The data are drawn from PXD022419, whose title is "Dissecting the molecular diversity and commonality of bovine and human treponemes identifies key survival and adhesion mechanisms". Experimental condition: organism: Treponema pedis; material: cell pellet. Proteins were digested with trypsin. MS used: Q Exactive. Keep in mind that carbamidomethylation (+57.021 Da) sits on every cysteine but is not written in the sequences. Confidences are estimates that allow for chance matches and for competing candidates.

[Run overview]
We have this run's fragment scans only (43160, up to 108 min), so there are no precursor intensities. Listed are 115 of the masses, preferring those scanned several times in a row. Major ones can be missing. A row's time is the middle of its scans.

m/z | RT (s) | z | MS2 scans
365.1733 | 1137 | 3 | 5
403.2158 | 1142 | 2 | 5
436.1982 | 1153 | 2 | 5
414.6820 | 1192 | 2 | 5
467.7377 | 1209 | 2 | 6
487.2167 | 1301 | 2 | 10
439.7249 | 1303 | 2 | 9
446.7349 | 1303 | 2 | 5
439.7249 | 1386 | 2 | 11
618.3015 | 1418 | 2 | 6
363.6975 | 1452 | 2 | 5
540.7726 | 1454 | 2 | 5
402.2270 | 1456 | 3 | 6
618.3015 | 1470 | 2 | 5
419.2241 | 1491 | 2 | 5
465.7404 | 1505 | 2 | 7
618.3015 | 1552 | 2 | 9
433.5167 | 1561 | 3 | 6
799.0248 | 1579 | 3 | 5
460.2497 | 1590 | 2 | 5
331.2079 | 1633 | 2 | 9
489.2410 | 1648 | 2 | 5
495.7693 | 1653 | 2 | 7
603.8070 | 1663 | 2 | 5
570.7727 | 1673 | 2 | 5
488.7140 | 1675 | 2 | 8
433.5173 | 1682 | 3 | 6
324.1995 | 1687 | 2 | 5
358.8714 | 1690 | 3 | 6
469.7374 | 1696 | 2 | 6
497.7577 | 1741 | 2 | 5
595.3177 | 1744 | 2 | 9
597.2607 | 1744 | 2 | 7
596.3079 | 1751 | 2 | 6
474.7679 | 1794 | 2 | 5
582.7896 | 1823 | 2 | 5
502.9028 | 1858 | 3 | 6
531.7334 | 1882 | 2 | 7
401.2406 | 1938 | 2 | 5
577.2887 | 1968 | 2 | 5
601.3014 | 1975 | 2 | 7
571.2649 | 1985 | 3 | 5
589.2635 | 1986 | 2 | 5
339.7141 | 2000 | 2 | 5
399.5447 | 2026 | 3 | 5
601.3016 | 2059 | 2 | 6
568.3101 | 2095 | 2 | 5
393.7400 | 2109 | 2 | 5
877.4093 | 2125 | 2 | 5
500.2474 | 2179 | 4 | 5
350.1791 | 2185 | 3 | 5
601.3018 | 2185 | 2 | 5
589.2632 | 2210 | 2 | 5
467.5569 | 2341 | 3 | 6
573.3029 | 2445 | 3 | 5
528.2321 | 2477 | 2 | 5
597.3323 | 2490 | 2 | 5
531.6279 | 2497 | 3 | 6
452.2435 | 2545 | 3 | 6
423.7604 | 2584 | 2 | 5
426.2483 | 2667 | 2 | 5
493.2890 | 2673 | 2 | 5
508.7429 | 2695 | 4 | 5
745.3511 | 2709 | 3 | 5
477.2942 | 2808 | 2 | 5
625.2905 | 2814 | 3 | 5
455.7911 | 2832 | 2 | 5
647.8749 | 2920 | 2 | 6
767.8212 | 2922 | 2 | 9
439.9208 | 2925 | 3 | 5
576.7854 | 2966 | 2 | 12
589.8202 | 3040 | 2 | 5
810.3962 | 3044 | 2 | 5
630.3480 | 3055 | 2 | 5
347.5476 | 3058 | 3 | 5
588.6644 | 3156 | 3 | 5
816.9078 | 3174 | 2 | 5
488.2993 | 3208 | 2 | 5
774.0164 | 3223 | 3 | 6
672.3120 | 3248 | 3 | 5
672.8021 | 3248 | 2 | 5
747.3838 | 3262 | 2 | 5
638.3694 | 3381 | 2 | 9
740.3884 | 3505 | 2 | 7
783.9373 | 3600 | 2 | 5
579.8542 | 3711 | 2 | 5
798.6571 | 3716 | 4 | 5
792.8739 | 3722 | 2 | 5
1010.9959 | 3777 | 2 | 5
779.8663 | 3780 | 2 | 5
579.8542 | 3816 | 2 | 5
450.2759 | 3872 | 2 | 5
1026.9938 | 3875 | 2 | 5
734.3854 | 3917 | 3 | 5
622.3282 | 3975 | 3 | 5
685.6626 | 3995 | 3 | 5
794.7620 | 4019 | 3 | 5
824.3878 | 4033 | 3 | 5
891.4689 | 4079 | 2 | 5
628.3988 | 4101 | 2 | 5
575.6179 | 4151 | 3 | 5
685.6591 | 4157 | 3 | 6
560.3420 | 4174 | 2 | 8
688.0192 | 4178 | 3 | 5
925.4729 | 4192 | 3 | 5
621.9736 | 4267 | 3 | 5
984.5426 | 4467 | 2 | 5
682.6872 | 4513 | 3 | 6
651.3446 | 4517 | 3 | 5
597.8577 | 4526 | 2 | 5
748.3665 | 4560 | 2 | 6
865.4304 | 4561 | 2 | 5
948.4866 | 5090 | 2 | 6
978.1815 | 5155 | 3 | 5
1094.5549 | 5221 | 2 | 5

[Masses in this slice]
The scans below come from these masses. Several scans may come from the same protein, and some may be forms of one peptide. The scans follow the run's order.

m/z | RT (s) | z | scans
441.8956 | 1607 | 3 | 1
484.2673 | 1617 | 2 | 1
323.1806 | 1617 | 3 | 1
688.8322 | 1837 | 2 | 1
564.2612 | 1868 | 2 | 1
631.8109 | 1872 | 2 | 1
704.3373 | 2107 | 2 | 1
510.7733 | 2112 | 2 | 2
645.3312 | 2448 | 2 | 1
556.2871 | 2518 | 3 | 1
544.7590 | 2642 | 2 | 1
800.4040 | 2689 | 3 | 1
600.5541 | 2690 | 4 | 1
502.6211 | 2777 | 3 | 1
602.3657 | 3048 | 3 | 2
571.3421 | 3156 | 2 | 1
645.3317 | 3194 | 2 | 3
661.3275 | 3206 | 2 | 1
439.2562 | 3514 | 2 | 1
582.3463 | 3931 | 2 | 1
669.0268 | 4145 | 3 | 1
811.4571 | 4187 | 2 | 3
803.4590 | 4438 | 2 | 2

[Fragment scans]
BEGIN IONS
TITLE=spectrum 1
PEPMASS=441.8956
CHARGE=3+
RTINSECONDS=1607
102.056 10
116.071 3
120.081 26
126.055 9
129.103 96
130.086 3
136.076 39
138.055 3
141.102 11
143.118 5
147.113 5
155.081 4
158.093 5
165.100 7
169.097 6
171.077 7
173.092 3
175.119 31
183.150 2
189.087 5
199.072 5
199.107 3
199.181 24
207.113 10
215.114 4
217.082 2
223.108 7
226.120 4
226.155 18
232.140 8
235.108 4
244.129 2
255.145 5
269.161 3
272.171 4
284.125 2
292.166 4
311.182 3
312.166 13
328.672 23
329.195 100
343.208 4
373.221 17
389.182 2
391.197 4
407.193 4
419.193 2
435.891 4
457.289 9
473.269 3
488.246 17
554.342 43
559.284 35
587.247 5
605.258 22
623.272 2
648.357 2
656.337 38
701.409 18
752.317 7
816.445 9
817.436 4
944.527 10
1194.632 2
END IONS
Top hit: ESYKDFPKPGR
Certainty: high, 99%
Competing matches: n/a
Annotation:
y3: 329.20
y5: 554.34
imm. Y: 136.08
y1: 175.12
imm. F: 120.08
b5-H2O: 605.26
y6: 701.41
PK internal: 226.16
y3-NH3: 312.17
y8: 944.53
a1: 102.06
y7: 816.45
y4: 457.29
y2: 232.14
y3^2+: 165.10
b6-H2O: 752.32
y1-NH3: 158.09
a2: 189.09
b2-H2O: 199.07
YKD internal: 407.19
y2-NH3: 215.11
YK internal: 292.17
KDF internal: 391.20
parent-H2O^3+: 435.89
PG internal: 155.08
y3-H2O: 311.18
y5-NH3^2+: 269.16
b2: 217.08
KD internal: 244.13
y10: 1194.63
b5: 623.27
Probable second peptide in the scan: LIPADTPR [z=2] - y2 272.17, y3 373.22, y4 488.25, y5 559.28, y6 656.34

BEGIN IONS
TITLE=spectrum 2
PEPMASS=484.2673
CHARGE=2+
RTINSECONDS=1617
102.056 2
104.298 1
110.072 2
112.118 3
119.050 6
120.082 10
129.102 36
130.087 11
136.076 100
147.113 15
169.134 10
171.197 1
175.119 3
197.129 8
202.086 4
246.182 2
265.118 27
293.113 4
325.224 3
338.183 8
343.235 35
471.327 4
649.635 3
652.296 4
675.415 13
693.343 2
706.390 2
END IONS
Top hit: YEGFKPVK
Certainty: high, 99%
Competing matches: n/a
Annotation:
imm. Y: 136.08
y1-H2O: 129.10
y3: 343.24
a2: 265.12
y1: 147.11
y6: 675.42
y1-NH3: 130.09
imm. F: 120.08
PV-CO internal: 169.13
PV internal: 197.13
y4: 471.33
b2: 293.11
y3-H2O: 325.22
imm. E: 102.06
y2: 246.18

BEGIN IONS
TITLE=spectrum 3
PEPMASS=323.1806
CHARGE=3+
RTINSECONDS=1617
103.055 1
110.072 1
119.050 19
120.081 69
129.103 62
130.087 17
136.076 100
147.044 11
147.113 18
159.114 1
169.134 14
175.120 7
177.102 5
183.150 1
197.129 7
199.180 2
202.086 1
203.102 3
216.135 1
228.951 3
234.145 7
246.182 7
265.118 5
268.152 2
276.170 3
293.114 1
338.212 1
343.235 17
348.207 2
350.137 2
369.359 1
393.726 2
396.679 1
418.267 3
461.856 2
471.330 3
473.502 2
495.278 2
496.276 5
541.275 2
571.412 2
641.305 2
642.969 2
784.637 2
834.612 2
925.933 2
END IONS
Same neutral mass as scan 2, in a different charge state and at about the same time. The peaks in common include scan 2's b2, y1, y2, y3 and y4.
Top hit: YEGFKPVK
Certainty: high, 99%
Competing matches: n/a
Annotation:
imm. Y: 136.08
imm. F: 120.08
y1-H2O: 129.10
y1: 147.11
y1-NH3: 130.09
y3: 343.24
PV-CO internal: 169.13
PV internal: 197.13
y2: 246.18
a2: 265.12
y4: 471.33
FK internal: 276.17
b3: 350.14
y7-H2O^2+: 393.73
y6^2+: 338.21
b2: 293.11

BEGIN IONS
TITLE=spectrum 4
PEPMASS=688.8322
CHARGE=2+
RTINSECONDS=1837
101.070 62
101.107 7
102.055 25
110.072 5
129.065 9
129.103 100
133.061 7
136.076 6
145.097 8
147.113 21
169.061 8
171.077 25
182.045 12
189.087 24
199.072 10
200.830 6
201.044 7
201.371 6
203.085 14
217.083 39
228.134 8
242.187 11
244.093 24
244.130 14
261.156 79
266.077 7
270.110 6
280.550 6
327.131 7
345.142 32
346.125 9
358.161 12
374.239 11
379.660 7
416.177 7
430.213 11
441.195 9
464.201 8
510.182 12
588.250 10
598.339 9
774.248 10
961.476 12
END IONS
Top hit: TDQAETDELIKN
Certainty: high, 99%
Competing matches: n/a
Annotation:
y2: 261.16
imm. Q: 101.07
b2: 217.08
b3: 345.14
imm. E: 102.06
a2: 189.09
y2-NH3: 244.13
DEL internal: 358.16
y8: 961.48
y3: 374.24
b2-H2O: 199.07
ETD internal: 346.13
b3-H2O: 327.13
y1: 133.06
imm. K: 101.11
b4: 416.18

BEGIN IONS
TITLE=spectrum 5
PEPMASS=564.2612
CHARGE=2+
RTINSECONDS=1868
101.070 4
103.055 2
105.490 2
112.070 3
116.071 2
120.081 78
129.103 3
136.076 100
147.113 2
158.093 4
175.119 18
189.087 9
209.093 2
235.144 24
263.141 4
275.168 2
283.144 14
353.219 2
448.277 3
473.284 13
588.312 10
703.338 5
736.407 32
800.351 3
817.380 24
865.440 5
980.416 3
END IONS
Top hit: FYNDDNALR
Certainty: high, 99%
Competing matches: n/a
Annotation:
imm. Y: 136.08
imm. F: 120.08
y7: 817.38
y1: 175.12
a2: 283.14
y4: 473.28
y5: 588.31
y6: 703.34
y1-NH3: 158.09
y7-NH3: 800.35

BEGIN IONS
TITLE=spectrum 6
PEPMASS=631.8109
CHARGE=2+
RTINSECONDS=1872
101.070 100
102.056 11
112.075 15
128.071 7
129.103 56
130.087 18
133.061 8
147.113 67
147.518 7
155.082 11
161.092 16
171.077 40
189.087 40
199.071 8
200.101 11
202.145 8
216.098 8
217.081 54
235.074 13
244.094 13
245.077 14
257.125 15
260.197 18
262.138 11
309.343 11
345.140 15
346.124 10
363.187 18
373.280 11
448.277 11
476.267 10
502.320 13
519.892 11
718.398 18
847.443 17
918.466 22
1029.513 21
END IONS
Compared with scan 4, this peptide measures about 114.04 Da lighter. Recurring here: that scan's b2 and b3. Shifted by that mass: that scan's y2 to 147.11 (y1 here), y3 to 260.20 (y2 here), y8 to 847.44 (y7 here).
Top hit: TDQAETDELIK
Certainty: high, 99%
Competing matches: n/a
Annotation:
imm. Q: 101.07
y1: 147.11
y1-H2O: 129.10
b2: 217.08
a2: 189.09
y9-NH3: 1029.51
y2: 260.20
y1-NH3: 130.09
y6: 718.40
y7: 847.44
b3: 345.14
DE internal: 245.08
y4: 502.32
DQ internal: 244.09
imm. E: 102.06
y3: 373.28
QA internal: 200.10
ETD internal: 346.12
b2-H2O: 199.07
DQ-CO internal: 216.10

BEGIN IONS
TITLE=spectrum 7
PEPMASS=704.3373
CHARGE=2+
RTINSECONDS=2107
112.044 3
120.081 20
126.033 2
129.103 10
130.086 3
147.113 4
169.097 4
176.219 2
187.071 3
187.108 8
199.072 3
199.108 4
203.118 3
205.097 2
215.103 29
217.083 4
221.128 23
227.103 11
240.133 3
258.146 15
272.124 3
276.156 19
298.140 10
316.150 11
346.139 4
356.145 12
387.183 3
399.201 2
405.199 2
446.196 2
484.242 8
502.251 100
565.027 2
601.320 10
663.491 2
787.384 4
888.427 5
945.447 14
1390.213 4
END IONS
Top hit: VDTFGTGEVPEEK
Certainty: high, 99%
Competing matches: n/a
Annotation:
y4: 502.25
b2: 215.10
imm. F: 120.08
y2: 276.16
y2-H2O: 258.15
y9: 945.45
PEE internal: 356.15
b3: 316.15
PE internal: 227.10
y5: 601.32
b3-H2O: 298.14
y1-H2O: 129.10
a2: 187.11
y4-H2O: 484.24
y8: 888.43
PE-CO internal: 199.11
DT internal: 217.08
y7: 787.38
y1: 147.11
y3-H2O: 387.18
y1-NH3: 130.09
GE internal: 187.07
DT-H2O internal: 199.07
y3: 405.20
FG internal: 205.10

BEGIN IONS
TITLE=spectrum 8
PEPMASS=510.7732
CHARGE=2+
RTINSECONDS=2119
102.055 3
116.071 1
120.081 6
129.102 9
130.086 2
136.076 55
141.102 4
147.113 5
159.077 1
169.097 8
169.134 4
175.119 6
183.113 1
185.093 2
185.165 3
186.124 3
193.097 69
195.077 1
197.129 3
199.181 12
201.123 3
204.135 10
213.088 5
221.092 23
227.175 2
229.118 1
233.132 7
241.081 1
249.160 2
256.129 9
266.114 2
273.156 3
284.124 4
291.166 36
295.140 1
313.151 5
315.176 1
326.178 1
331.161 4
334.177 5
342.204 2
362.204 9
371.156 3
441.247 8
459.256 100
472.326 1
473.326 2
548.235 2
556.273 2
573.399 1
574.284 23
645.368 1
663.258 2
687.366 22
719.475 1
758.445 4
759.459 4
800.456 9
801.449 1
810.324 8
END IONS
Top hit: GYIIDPASGK
Certainty: high, 99%
Competing matches: n/a
Annotation:
y5: 459.26
a2: 193.10
imm. Y: 136.08
y3: 291.17
y6: 574.28
b2: 221.09
y7: 687.37
II-CO internal: 199.18
y2: 204.14
y4: 362.20
y8: 800.46
y1-H2O: 129.10
PAS internal: 256.13
PA internal: 169.10
y5-H2O: 441.25
DP internal: 213.09
y1: 147.11
b3: 334.18
PASG internal: 313.15
PA-CO internal: 141.10
DPA internal: 284.12
y2-H2O: 186.12
ID-CO internal: 201.12
y3-H2O: 273.16
DPAS internal: 371.16
IID internal: 342.20
y6-H2O: 556.27
II internal: 227.18
y1-NH3: 130.09
DP-CO internal: 185.09
ID internal: 229.12
AS internal: 159.08

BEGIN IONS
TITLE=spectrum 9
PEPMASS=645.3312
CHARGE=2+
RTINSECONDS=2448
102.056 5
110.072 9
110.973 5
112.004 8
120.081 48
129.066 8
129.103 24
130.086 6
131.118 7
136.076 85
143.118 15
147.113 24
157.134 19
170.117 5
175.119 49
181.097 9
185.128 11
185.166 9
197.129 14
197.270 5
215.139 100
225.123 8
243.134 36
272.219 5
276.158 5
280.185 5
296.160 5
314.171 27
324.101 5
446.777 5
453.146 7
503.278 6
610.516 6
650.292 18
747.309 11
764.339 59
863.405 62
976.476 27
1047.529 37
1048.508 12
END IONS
Top hit: EIALVNSCIDR
Certainty: high, 99%
Competing matches: n/a
Annotation:
a2: 215.14
y7: 863.41
y6: 764.34
y1: 175.12
y9: 1047.53
b2: 243.13
b3: 314.17
IA-CO internal: 157.13
y5: 650.29
y6-NH3: 747.31
IA internal: 185.13
b2-H2O: 225.12
a1: 102.06
b3-H2O: 296.16

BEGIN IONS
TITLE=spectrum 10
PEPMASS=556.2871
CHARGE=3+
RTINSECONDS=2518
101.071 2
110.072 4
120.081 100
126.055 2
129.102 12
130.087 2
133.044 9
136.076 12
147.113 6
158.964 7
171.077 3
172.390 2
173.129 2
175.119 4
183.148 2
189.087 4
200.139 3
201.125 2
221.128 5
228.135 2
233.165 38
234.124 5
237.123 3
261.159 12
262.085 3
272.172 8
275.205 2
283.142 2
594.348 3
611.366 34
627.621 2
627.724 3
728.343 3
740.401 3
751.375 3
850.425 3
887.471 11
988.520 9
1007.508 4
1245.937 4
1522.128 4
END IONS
Top hit: FLVGTCTFEPNKPR as its M+1 isotope
Certainty: high, 99%
Competing matches: n/a
Annotation:
imm. F: 120.08
a2: 233.17
y5: 611.37
b2: 261.16
y7: 887.47
imm. C(cam): 133.04
y8: 988.52
y2: 272.17
y1: 175.12
y13-NH3^2+: 751.38
y6: 740.40
TC internal: 262.09

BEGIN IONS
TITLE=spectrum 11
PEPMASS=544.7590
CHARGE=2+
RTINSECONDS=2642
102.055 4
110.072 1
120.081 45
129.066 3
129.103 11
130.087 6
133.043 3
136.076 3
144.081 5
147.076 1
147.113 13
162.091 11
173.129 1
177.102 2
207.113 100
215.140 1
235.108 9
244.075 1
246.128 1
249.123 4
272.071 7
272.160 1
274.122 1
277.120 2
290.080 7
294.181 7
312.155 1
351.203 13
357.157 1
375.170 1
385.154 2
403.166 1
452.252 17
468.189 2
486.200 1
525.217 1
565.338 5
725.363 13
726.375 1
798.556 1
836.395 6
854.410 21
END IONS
Top hit: SFECLTGFK
Certainty: high, 99%
Competing matches: n/a
Annotation:
a2: 207.11
imm. F: 120.08
y7: 854.41
y4: 452.25
y6: 725.36
y3: 351.20
y1: 147.11
y1-H2O: 129.10
b2: 235.11
y2: 294.18
EC internal: 290.08
EC-H2O internal: 272.07
y7-H2O: 836.40
y1-NH3: 130.09
y5: 565.34
FE-CO internal: 249.12
imm. E: 102.06
imm. C(cam): 133.04
FE internal: 277.12
ECL-H2O internal: 385.15
CLT-H2O internal: 357.16
ECL internal: 403.17
CL-CO internal: 246.13
LT internal: 215.14
CL internal: 274.12
CLT internal: 375.17
LTG internal: 272.16

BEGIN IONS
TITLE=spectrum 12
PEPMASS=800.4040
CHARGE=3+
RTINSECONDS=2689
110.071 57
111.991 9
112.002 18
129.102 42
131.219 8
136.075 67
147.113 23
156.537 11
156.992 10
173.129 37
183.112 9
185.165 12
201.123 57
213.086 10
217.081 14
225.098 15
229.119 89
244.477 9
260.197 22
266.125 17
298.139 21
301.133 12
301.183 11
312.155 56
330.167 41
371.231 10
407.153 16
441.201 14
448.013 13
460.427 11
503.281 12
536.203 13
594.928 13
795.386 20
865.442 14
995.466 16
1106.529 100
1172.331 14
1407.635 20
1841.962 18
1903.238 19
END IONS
Top hit: IDTVVLSHQHYPDVEYNELK
Certainty: fairly high, 90%
Competing matches: n/a
Annotation:
y9: 1106.53
b2: 229.12
imm. Y: 136.08
imm. H: 110.07
a2: 201.12
b3-H2O: 312.16
y1-H2O: 129.10
b3: 330.17
y1: 147.11
y2: 260.20
y6: 795.39
HQ internal: 266.13
EYN internal: 407.15
SH internal: 225.10
PDVE internal: 441.20
DT internal: 217.08
EYNE internal: 536.20
y4: 503.28
PD internal: 213.09
y3-H2O: 371.23

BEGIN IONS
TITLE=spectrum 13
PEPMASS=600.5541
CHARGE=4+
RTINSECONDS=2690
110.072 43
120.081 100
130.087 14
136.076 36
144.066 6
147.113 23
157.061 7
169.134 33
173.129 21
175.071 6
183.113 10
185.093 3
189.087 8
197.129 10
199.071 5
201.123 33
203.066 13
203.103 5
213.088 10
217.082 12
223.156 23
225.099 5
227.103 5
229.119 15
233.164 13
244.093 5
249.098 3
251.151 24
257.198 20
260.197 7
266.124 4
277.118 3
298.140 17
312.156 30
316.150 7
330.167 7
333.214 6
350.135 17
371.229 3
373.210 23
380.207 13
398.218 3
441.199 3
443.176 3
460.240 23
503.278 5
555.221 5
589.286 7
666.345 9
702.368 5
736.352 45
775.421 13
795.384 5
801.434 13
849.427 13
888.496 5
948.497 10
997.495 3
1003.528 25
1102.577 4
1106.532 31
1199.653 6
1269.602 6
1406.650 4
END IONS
Same neutral mass as scan 12, in a different charge state and at about the same time. Shared peaks include scan 12's b2, b3, y1, y2, y4, y6 and y9.
Top hit: IDTVVLSHQHYPDVEYNELK
Certainty: high, 99%
Competing matches: n/a
Annotation:
imm. H: 110.07
imm. Y: 136.08
a2: 201.12
y9: 1106.53
b3-H2O: 312.16
y1: 147.11
DTV-H2O internal: 298.14
b2: 229.12
y1-NH3: 130.09
y5: 666.35
DTV internal: 316.15
y2: 260.20
b3: 330.17
y10: 1269.60
y4: 503.28
y6: 795.38
y11: 1406.65
y3-H2O: 371.23
PDVE internal: 441.20
Probable second peptide in the scan: SDFIFESPEK [z=2] - b2 203.07, b3 350.14, y3 373.21, y4 460.24, y5 589.29, y6 736.35

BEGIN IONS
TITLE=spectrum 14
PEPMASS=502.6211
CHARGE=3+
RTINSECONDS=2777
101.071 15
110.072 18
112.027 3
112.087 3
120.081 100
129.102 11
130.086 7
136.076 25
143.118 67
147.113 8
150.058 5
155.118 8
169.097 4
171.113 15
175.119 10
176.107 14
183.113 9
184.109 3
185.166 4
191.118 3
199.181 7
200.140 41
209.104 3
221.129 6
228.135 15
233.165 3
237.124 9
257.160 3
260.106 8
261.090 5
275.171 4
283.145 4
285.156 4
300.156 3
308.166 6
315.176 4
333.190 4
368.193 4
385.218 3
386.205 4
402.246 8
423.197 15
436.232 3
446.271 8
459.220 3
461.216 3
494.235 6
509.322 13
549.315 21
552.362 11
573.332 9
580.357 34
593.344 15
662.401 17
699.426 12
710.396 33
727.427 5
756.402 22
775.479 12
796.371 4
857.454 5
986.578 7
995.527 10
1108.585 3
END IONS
Top hit: AVNLLDAVHAVQQK
Certainty: high, 99%
Competing matches: n/a
Annotation:
a2: 143.12
y6: 710.40
imm. H: 110.07
imm. Q: 101.07
DAVH internal: 423.20
b2: 171.11
y1-H2O: 129.10
y9: 995.53
y5: 573.33
y1: 147.11
y1-NH3: 130.09
y3-NH3: 386.21
y2: 275.17
b3: 285.16
y3-H2O: 385.22
a3: 257.16
HAVQ internal: 436.23
LDA internal: 300.16
Probable second peptide in the scan: FTYFLASR [z=2] - y1 175.12, y3 333.19, y4 446.27, y5 593.34, y6 756.40, y7 857.45

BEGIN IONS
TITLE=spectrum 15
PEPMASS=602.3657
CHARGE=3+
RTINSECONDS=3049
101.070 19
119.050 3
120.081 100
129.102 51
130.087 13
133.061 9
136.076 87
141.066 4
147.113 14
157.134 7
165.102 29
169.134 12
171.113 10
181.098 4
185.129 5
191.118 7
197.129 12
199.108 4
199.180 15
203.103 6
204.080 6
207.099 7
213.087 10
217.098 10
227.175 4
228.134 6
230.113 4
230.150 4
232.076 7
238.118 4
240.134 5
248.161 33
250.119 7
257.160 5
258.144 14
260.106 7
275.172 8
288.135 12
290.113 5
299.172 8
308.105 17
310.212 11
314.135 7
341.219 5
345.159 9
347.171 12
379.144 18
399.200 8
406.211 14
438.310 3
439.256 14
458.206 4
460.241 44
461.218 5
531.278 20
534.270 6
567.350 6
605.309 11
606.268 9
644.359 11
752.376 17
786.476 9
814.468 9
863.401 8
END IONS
Top hit: IIKPVLEPTGLLAPDTK
Certainty: fairly high, 90%
Competing matches: n/a
Annotation:
y1-H2O: 129.10
y4: 460.24
y2: 248.16
y5: 531.28
a2: 199.18
PVLE internal: 439.26
y1: 147.11
y1-NH3: 130.09
b3-H2O^2+: 169.13
y6: 644.36
PVL internal: 310.21
y8: 814.47
PDT internal: 314.14
y2-H2O: 230.15
b2: 227.18
IKPV internal: 438.31
Probable second peptide in the scan: FCALNYGTQFAQMQK [z=3] - y2 275.17, b2 308.11, b3 379.14, y3 406.21, y4 534.27, y5 605.31, b5 606.27, y6 752.38

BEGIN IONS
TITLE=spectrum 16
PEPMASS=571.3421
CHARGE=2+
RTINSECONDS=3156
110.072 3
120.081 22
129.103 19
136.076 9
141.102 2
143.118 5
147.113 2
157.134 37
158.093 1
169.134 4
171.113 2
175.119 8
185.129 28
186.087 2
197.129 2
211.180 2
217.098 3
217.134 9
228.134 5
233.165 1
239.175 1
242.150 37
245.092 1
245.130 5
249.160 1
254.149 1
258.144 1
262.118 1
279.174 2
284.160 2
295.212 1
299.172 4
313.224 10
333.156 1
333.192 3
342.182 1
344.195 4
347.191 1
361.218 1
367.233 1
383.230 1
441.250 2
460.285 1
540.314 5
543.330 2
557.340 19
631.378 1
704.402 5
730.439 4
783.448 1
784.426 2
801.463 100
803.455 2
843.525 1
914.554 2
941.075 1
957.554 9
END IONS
Top hit: AIGVPFPVSVR
Certainty: high, 99%
Competing matches: n/a
Annotation:
y7: 801.46
a2: 157.13
b3: 242.15
b2: 185.13
imm. F: 120.08
y5: 557.34
PF-CO internal: 217.13
y9: 957.55
y1: 175.12
IG-CO internal: 143.12
y6: 704.40
y5-NH3: 540.31
PF internal: 245.13
VP-CO internal: 169.13
y3-NH3: 344.20
y5^2+: 279.17
IG internal: 171.11
PVS internal: 284.16
VPFP internal: 441.25
VP internal: 197.13
IGVP internal: 367.23
y3: 361.22
y1-NH3: 158.09
PFP internal: 342.18
GVP internal: 254.15
y7-H2O: 783.45
PVSV internal: 383.23
y4: 460.29

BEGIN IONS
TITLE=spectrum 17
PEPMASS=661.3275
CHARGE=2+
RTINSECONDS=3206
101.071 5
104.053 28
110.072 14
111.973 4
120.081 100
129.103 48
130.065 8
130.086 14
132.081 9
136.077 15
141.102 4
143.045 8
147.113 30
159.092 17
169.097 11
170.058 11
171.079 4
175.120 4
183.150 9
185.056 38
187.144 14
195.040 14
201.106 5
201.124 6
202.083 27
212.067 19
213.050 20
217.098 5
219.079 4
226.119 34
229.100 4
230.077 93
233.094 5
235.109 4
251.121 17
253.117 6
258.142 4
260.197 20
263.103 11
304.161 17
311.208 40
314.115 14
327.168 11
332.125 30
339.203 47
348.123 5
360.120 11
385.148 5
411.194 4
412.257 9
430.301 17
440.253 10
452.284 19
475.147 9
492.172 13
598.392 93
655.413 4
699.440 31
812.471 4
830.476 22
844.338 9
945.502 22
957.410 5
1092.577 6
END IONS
Top hit: DNFDMTPAGIIK
Certainty: high, 99%
Competing matches: n/a
Annotation:
imm. F: 120.08
b2: 230.08
y6: 598.39
y1-H2O: 129.10
PAGI internal: 339.20
PAG internal: 226.12
y7: 699.44
y1: 147.11
imm. M: 104.05
a2: 202.08
y8: 830.48
y9: 945.50
y2: 260.20
b2-NH3: 213.05
b2-H2O: 212.07
PAGII internal: 452.28
y4: 430.30
y1-NH3: 130.09
b4: 492.17
b3-NH3: 360.12
FD internal: 263.10
TPAG internal: 327.17
PA internal: 169.10
b4-NH3: 475.15
y10: 1092.58
DMT internal: 348.12
MT internal: 233.09
FD-CO internal: 235.11
y8-H2O: 812.47
PA-CO internal: 141.10

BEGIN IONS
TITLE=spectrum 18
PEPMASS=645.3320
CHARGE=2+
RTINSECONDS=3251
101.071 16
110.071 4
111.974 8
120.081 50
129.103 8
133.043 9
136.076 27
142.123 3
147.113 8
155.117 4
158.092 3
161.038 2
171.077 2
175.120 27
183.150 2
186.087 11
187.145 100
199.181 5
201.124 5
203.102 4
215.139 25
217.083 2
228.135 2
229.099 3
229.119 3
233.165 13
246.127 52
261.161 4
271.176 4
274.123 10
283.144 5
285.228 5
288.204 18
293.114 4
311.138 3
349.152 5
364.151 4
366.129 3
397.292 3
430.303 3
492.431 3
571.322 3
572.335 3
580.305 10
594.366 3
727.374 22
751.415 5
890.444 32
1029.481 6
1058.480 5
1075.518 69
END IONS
Top hit: TLGQYFYELR
Certainty: high, 99%
Competing matches: n/a
Annotation:
a2: 187.15
y8: 1075.52
imm. F: 120.08
y6: 890.44
imm. Y: 136.08
y1: 175.12
b2: 215.14
y5: 727.37
y2: 288.20
imm. Q: 101.07
GQ internal: 186.09
y4: 580.31
YF-CO internal: 283.14
GQY internal: 349.15
YE internal: 293.11
y2-NH3: 271.18
YF internal: 311.14
y1-NH3: 158.09

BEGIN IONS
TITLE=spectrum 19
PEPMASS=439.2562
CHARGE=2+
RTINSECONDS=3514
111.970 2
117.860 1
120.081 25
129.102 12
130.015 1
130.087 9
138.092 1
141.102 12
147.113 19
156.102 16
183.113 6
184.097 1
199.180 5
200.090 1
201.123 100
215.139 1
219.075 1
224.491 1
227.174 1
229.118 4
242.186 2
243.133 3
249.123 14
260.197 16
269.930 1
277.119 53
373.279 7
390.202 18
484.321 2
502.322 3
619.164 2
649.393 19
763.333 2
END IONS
Top hit: DIFEILK
Certainty: medium, 75%
Competing matches: DIFEIIK, very low, 15%
These differ only by I and L, which have the same mass.
Annotation for the first candidate:
a2: 201.12
FE internal: 277.12
imm. F: 120.08
y1: 147.11
y5: 649.39
IFE internal: 390.20
y2: 260.20
FE-CO internal: 249.12
y1-H2O: 129.10
y1-NH3: 130.09
y3: 373.28
IL-CO internal: 199.18
b2: 229.12
y4: 502.32
EI internal: 243.13
y2-H2O: 242.19
IL internal: 227.17
EI-CO internal: 215.14

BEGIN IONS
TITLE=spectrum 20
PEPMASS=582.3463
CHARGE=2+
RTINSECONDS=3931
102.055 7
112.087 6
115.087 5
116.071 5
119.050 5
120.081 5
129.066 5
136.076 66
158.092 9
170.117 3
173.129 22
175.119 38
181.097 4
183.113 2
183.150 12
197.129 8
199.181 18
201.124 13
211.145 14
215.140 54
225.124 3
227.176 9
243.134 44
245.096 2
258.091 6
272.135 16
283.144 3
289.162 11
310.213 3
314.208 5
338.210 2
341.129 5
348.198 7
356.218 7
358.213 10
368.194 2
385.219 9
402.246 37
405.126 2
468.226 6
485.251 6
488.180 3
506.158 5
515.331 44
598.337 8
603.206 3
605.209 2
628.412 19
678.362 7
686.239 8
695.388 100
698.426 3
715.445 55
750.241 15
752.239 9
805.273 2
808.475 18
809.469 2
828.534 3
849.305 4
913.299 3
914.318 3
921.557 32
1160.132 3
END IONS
Top hit: EIIIPLFYR
Certainty: high, 99%
Competing matches: n/a
Annotation:
y5: 695.39
imm. Y: 136.08
a2: 215.14
b2: 243.13
y1: 175.12
y7: 921.56
II-CO internal: 199.18
y6: 808.48
IP internal: 211.15
IP-CO internal: 183.15
PLF internal: 358.21
II internal: 227.18
y1-NH3: 158.09
y4: 598.34
b3: 356.22
y5^2+: 348.20
y5-NH3: 678.36
a1: 102.06
y3-NH3: 468.23
y3: 485.25
imm. R-NH3: 112.09
imm. F: 120.08
b2-H2O: 225.12
b3-H2O: 338.21
Probable second peptide in the scan: M[+15.9949]PCTEDYLSLILNR [z=3] - b2 245.10, y2 289.16, y3 402.25, b3 405.13, y4 515.33, y5 628.41, y6 715.45, b6 750.24, y7 828.53

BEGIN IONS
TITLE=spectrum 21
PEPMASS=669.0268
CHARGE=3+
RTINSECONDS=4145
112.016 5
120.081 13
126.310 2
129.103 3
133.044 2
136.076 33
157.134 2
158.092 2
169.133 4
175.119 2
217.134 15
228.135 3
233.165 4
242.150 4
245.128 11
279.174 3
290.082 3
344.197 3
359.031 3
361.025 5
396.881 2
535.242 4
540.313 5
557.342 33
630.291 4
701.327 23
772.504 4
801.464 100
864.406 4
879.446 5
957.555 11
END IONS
Compared with scan 16, this peptide measures about 863.39 Da heavier. Shared peaks include that scan's y1, y5, y5^2+, y7 and y9.
Top hit: CEVQLAYAIGVPFPVSVR
Certainty: fairly high, 90%
Competing matches: n/a
Annotation:
y7: 801.46
imm. Y: 136.08
y5: 557.34
b6: 701.33
PF-CO internal: 217.13
imm. F: 120.08
PF internal: 245.13
y9: 957.56
y5-NH3: 540.31
b5: 630.29
QL internal: 242.15
b7: 864.41
VQ internal: 228.14
y3-NH3: 344.20
b2: 290.08
y5^2+: 279.17
y1-NH3: 158.09
y1: 175.12
a1: 133.04

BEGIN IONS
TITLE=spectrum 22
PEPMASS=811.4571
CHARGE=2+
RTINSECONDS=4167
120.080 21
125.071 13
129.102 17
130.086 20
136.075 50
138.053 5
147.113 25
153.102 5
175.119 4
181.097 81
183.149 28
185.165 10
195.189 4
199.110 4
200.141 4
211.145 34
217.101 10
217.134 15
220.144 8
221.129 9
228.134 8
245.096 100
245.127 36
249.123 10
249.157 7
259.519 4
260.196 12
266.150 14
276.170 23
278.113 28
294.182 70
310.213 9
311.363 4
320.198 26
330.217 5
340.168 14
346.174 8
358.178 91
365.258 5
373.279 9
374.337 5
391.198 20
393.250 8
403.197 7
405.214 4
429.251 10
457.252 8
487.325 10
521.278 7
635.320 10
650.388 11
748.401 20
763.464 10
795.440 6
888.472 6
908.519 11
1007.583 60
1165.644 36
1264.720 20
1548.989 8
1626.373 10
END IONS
Top hit: M[+15.9949]PLVGTPFIYNLIK
Certainty: high, 99%
Competing matches: n/a
Annotation:
b2: 245.10
b3: 358.18
b2-CH4SO: 181.10
b3-CH4SO: 294.18
y8: 1007.58
imm. Y: 136.08
y10: 1165.64
PF internal: 245.13
PL internal: 211.15
PL-CO internal: 183.15
YN internal: 278.11
y1: 147.11
imm. F: 120.08
IYN internal: 391.20
y11: 1264.72
y1-NH3: 130.09
PFIYNL internal: 748.40
y1-H2O: 129.10
PF-CO internal: 217.13
b3-H2O: 340.17
y2: 260.20
y5: 650.39
b9-CH4SO: 908.52
a2: 217.10
y6: 763.46
y4: 487.33
PFIYN internal: 635.32
a4: 429.25
PLV internal: 310.21
y3: 373.28
NL internal: 228.13
b4-CH4SO: 393.25
b4: 457.25
TPF internal: 346.17
GTPF internal: 403.20
b8-CH4SO: 795.44
NL-CO internal: 200.14

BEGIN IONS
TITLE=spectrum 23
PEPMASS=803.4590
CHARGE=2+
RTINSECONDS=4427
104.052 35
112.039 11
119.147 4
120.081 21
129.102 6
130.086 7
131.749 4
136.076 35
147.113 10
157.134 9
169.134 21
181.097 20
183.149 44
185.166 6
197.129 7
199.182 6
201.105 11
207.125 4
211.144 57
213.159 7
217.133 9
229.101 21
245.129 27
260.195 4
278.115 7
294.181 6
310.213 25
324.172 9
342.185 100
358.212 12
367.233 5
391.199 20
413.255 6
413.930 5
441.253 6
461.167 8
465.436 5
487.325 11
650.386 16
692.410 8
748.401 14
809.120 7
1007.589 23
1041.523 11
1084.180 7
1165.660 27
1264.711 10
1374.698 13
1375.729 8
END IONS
Relative to scan 22, this peptide measures about 16.00 Da lighter. Recurring here: that scan's y1, y2, y4, y5, y8, y10 and y11. Moved by the same mass: scan 22's b2 to 229.10, b3 to 342.19, b4 to 441.25.
Top hit: MPLVGTPFIYNLIK
Certainty: high, 99%
Competing matches: n/a
Annotation:
b3: 342.19
PL internal: 211.14
PL-CO internal: 183.15
imm. M: 104.05
imm. Y: 136.08
PF internal: 245.13
y10: 1165.66
PLV internal: 310.21
y8: 1007.59
b2: 229.10
imm. F: 120.08
IYN internal: 391.20
y5: 650.39
PFIYNL internal: 748.40
PFI internal: 358.21
a2: 201.11
y4: 487.33
y1: 147.11
y11: 1264.71
PF-CO internal: 217.13
b3-H2O: 324.17
y1-NH3: 130.09
YN internal: 278.12
LV internal: 213.16
LV-CO internal: 185.17
y1-H2O: 129.10
b4: 441.25
a4: 413.26
PLVG internal: 367.23
y2: 260.20

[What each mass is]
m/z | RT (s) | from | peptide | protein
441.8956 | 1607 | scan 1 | ESYKDFPKPGR | DUF2147 domain-containing protein (S5ZVH4)
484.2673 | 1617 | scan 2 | YEGFKPVK | metK
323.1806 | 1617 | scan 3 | YEGFKPVK | metK
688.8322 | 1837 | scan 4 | TDQAETDELIKN | DUF2147 domain-containing protein (S5ZVH4)
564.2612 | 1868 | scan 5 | FYNDDNALR | csn1
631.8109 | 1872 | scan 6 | TDQAETDELIK | DUF2147 domain-containing protein (S5ZVH4)
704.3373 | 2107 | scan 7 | VDTFGTGEVPEEK | metK
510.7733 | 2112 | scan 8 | GYIIDPASGK | DUF2147 domain-containing protein (S5ZVH4)
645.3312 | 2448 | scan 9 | EIALVNSCIDR | csn1
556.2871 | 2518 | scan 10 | FLVGTCTFEPNKPR as its M+1 isotope | csn1
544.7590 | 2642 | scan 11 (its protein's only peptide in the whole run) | SFECLTGFK | pgcA (rests on one peptide)
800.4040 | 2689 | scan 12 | IDTVVLSHQHYPDVEYNELK | metK
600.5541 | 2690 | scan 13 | IDTVVLSHQHYPDVEYNELK | metK
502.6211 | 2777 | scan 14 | AVNLLDAVHAVQQK | csn1
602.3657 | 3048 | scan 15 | IIKPVLEPTGLLAPDTK | metK
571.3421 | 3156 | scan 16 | AIGVPFPVSVR | metK
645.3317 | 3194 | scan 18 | TLGQYFYELR | csn1
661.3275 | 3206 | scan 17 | DNFDMTPAGIIK | metK
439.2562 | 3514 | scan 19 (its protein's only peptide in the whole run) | DIFEILK (I or L uncertain) | Alcohol dehydrogenase, iron-dependent (A0A0B7GWS6) (rests on one peptide)
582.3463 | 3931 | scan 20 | EIIIPLFYR | csn1
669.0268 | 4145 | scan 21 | CEVQLAYAIGVPFPVSVR | metK
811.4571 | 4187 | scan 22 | M[+15.9949]PLVGTPFIYNLIK | DUF2147 domain-containing protein (S5ZVH4)
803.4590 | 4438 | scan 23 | MPLVGTPFIYNLIK | DUF2147 domain-containing protein (S5ZVH4)

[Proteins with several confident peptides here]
- Scans 1, 4, 6, 8, 22 and 23: 5 peptides of DUF2147 domain-containing protein (TPE_1816, S5ZVH4, Treponema pedis). These scans cover residues 82-92, 96-109, 118-127 and 167-178 of its 190 residues.
- Scans 2, 3, 7, 12, 13, 15, 16, 17 and 21: 7 peptides of S-adenosylmethionine synthase (metK, S6A5A6, Treponema pedis). These scans cover residues 227-254, 261-277, 350-380 and 387-398 of its 436 residues.
- Scans 5, 9, 10, 14, 18 and 20: 6 peptides of CRISPR-associated endonuclease Cas9 (csn1, S6A330, Treponema pedis). These scans cover residues 199-208, 261-274, 317-325, 493-503, 969-977 and 1150-1163 of its 1282 residues.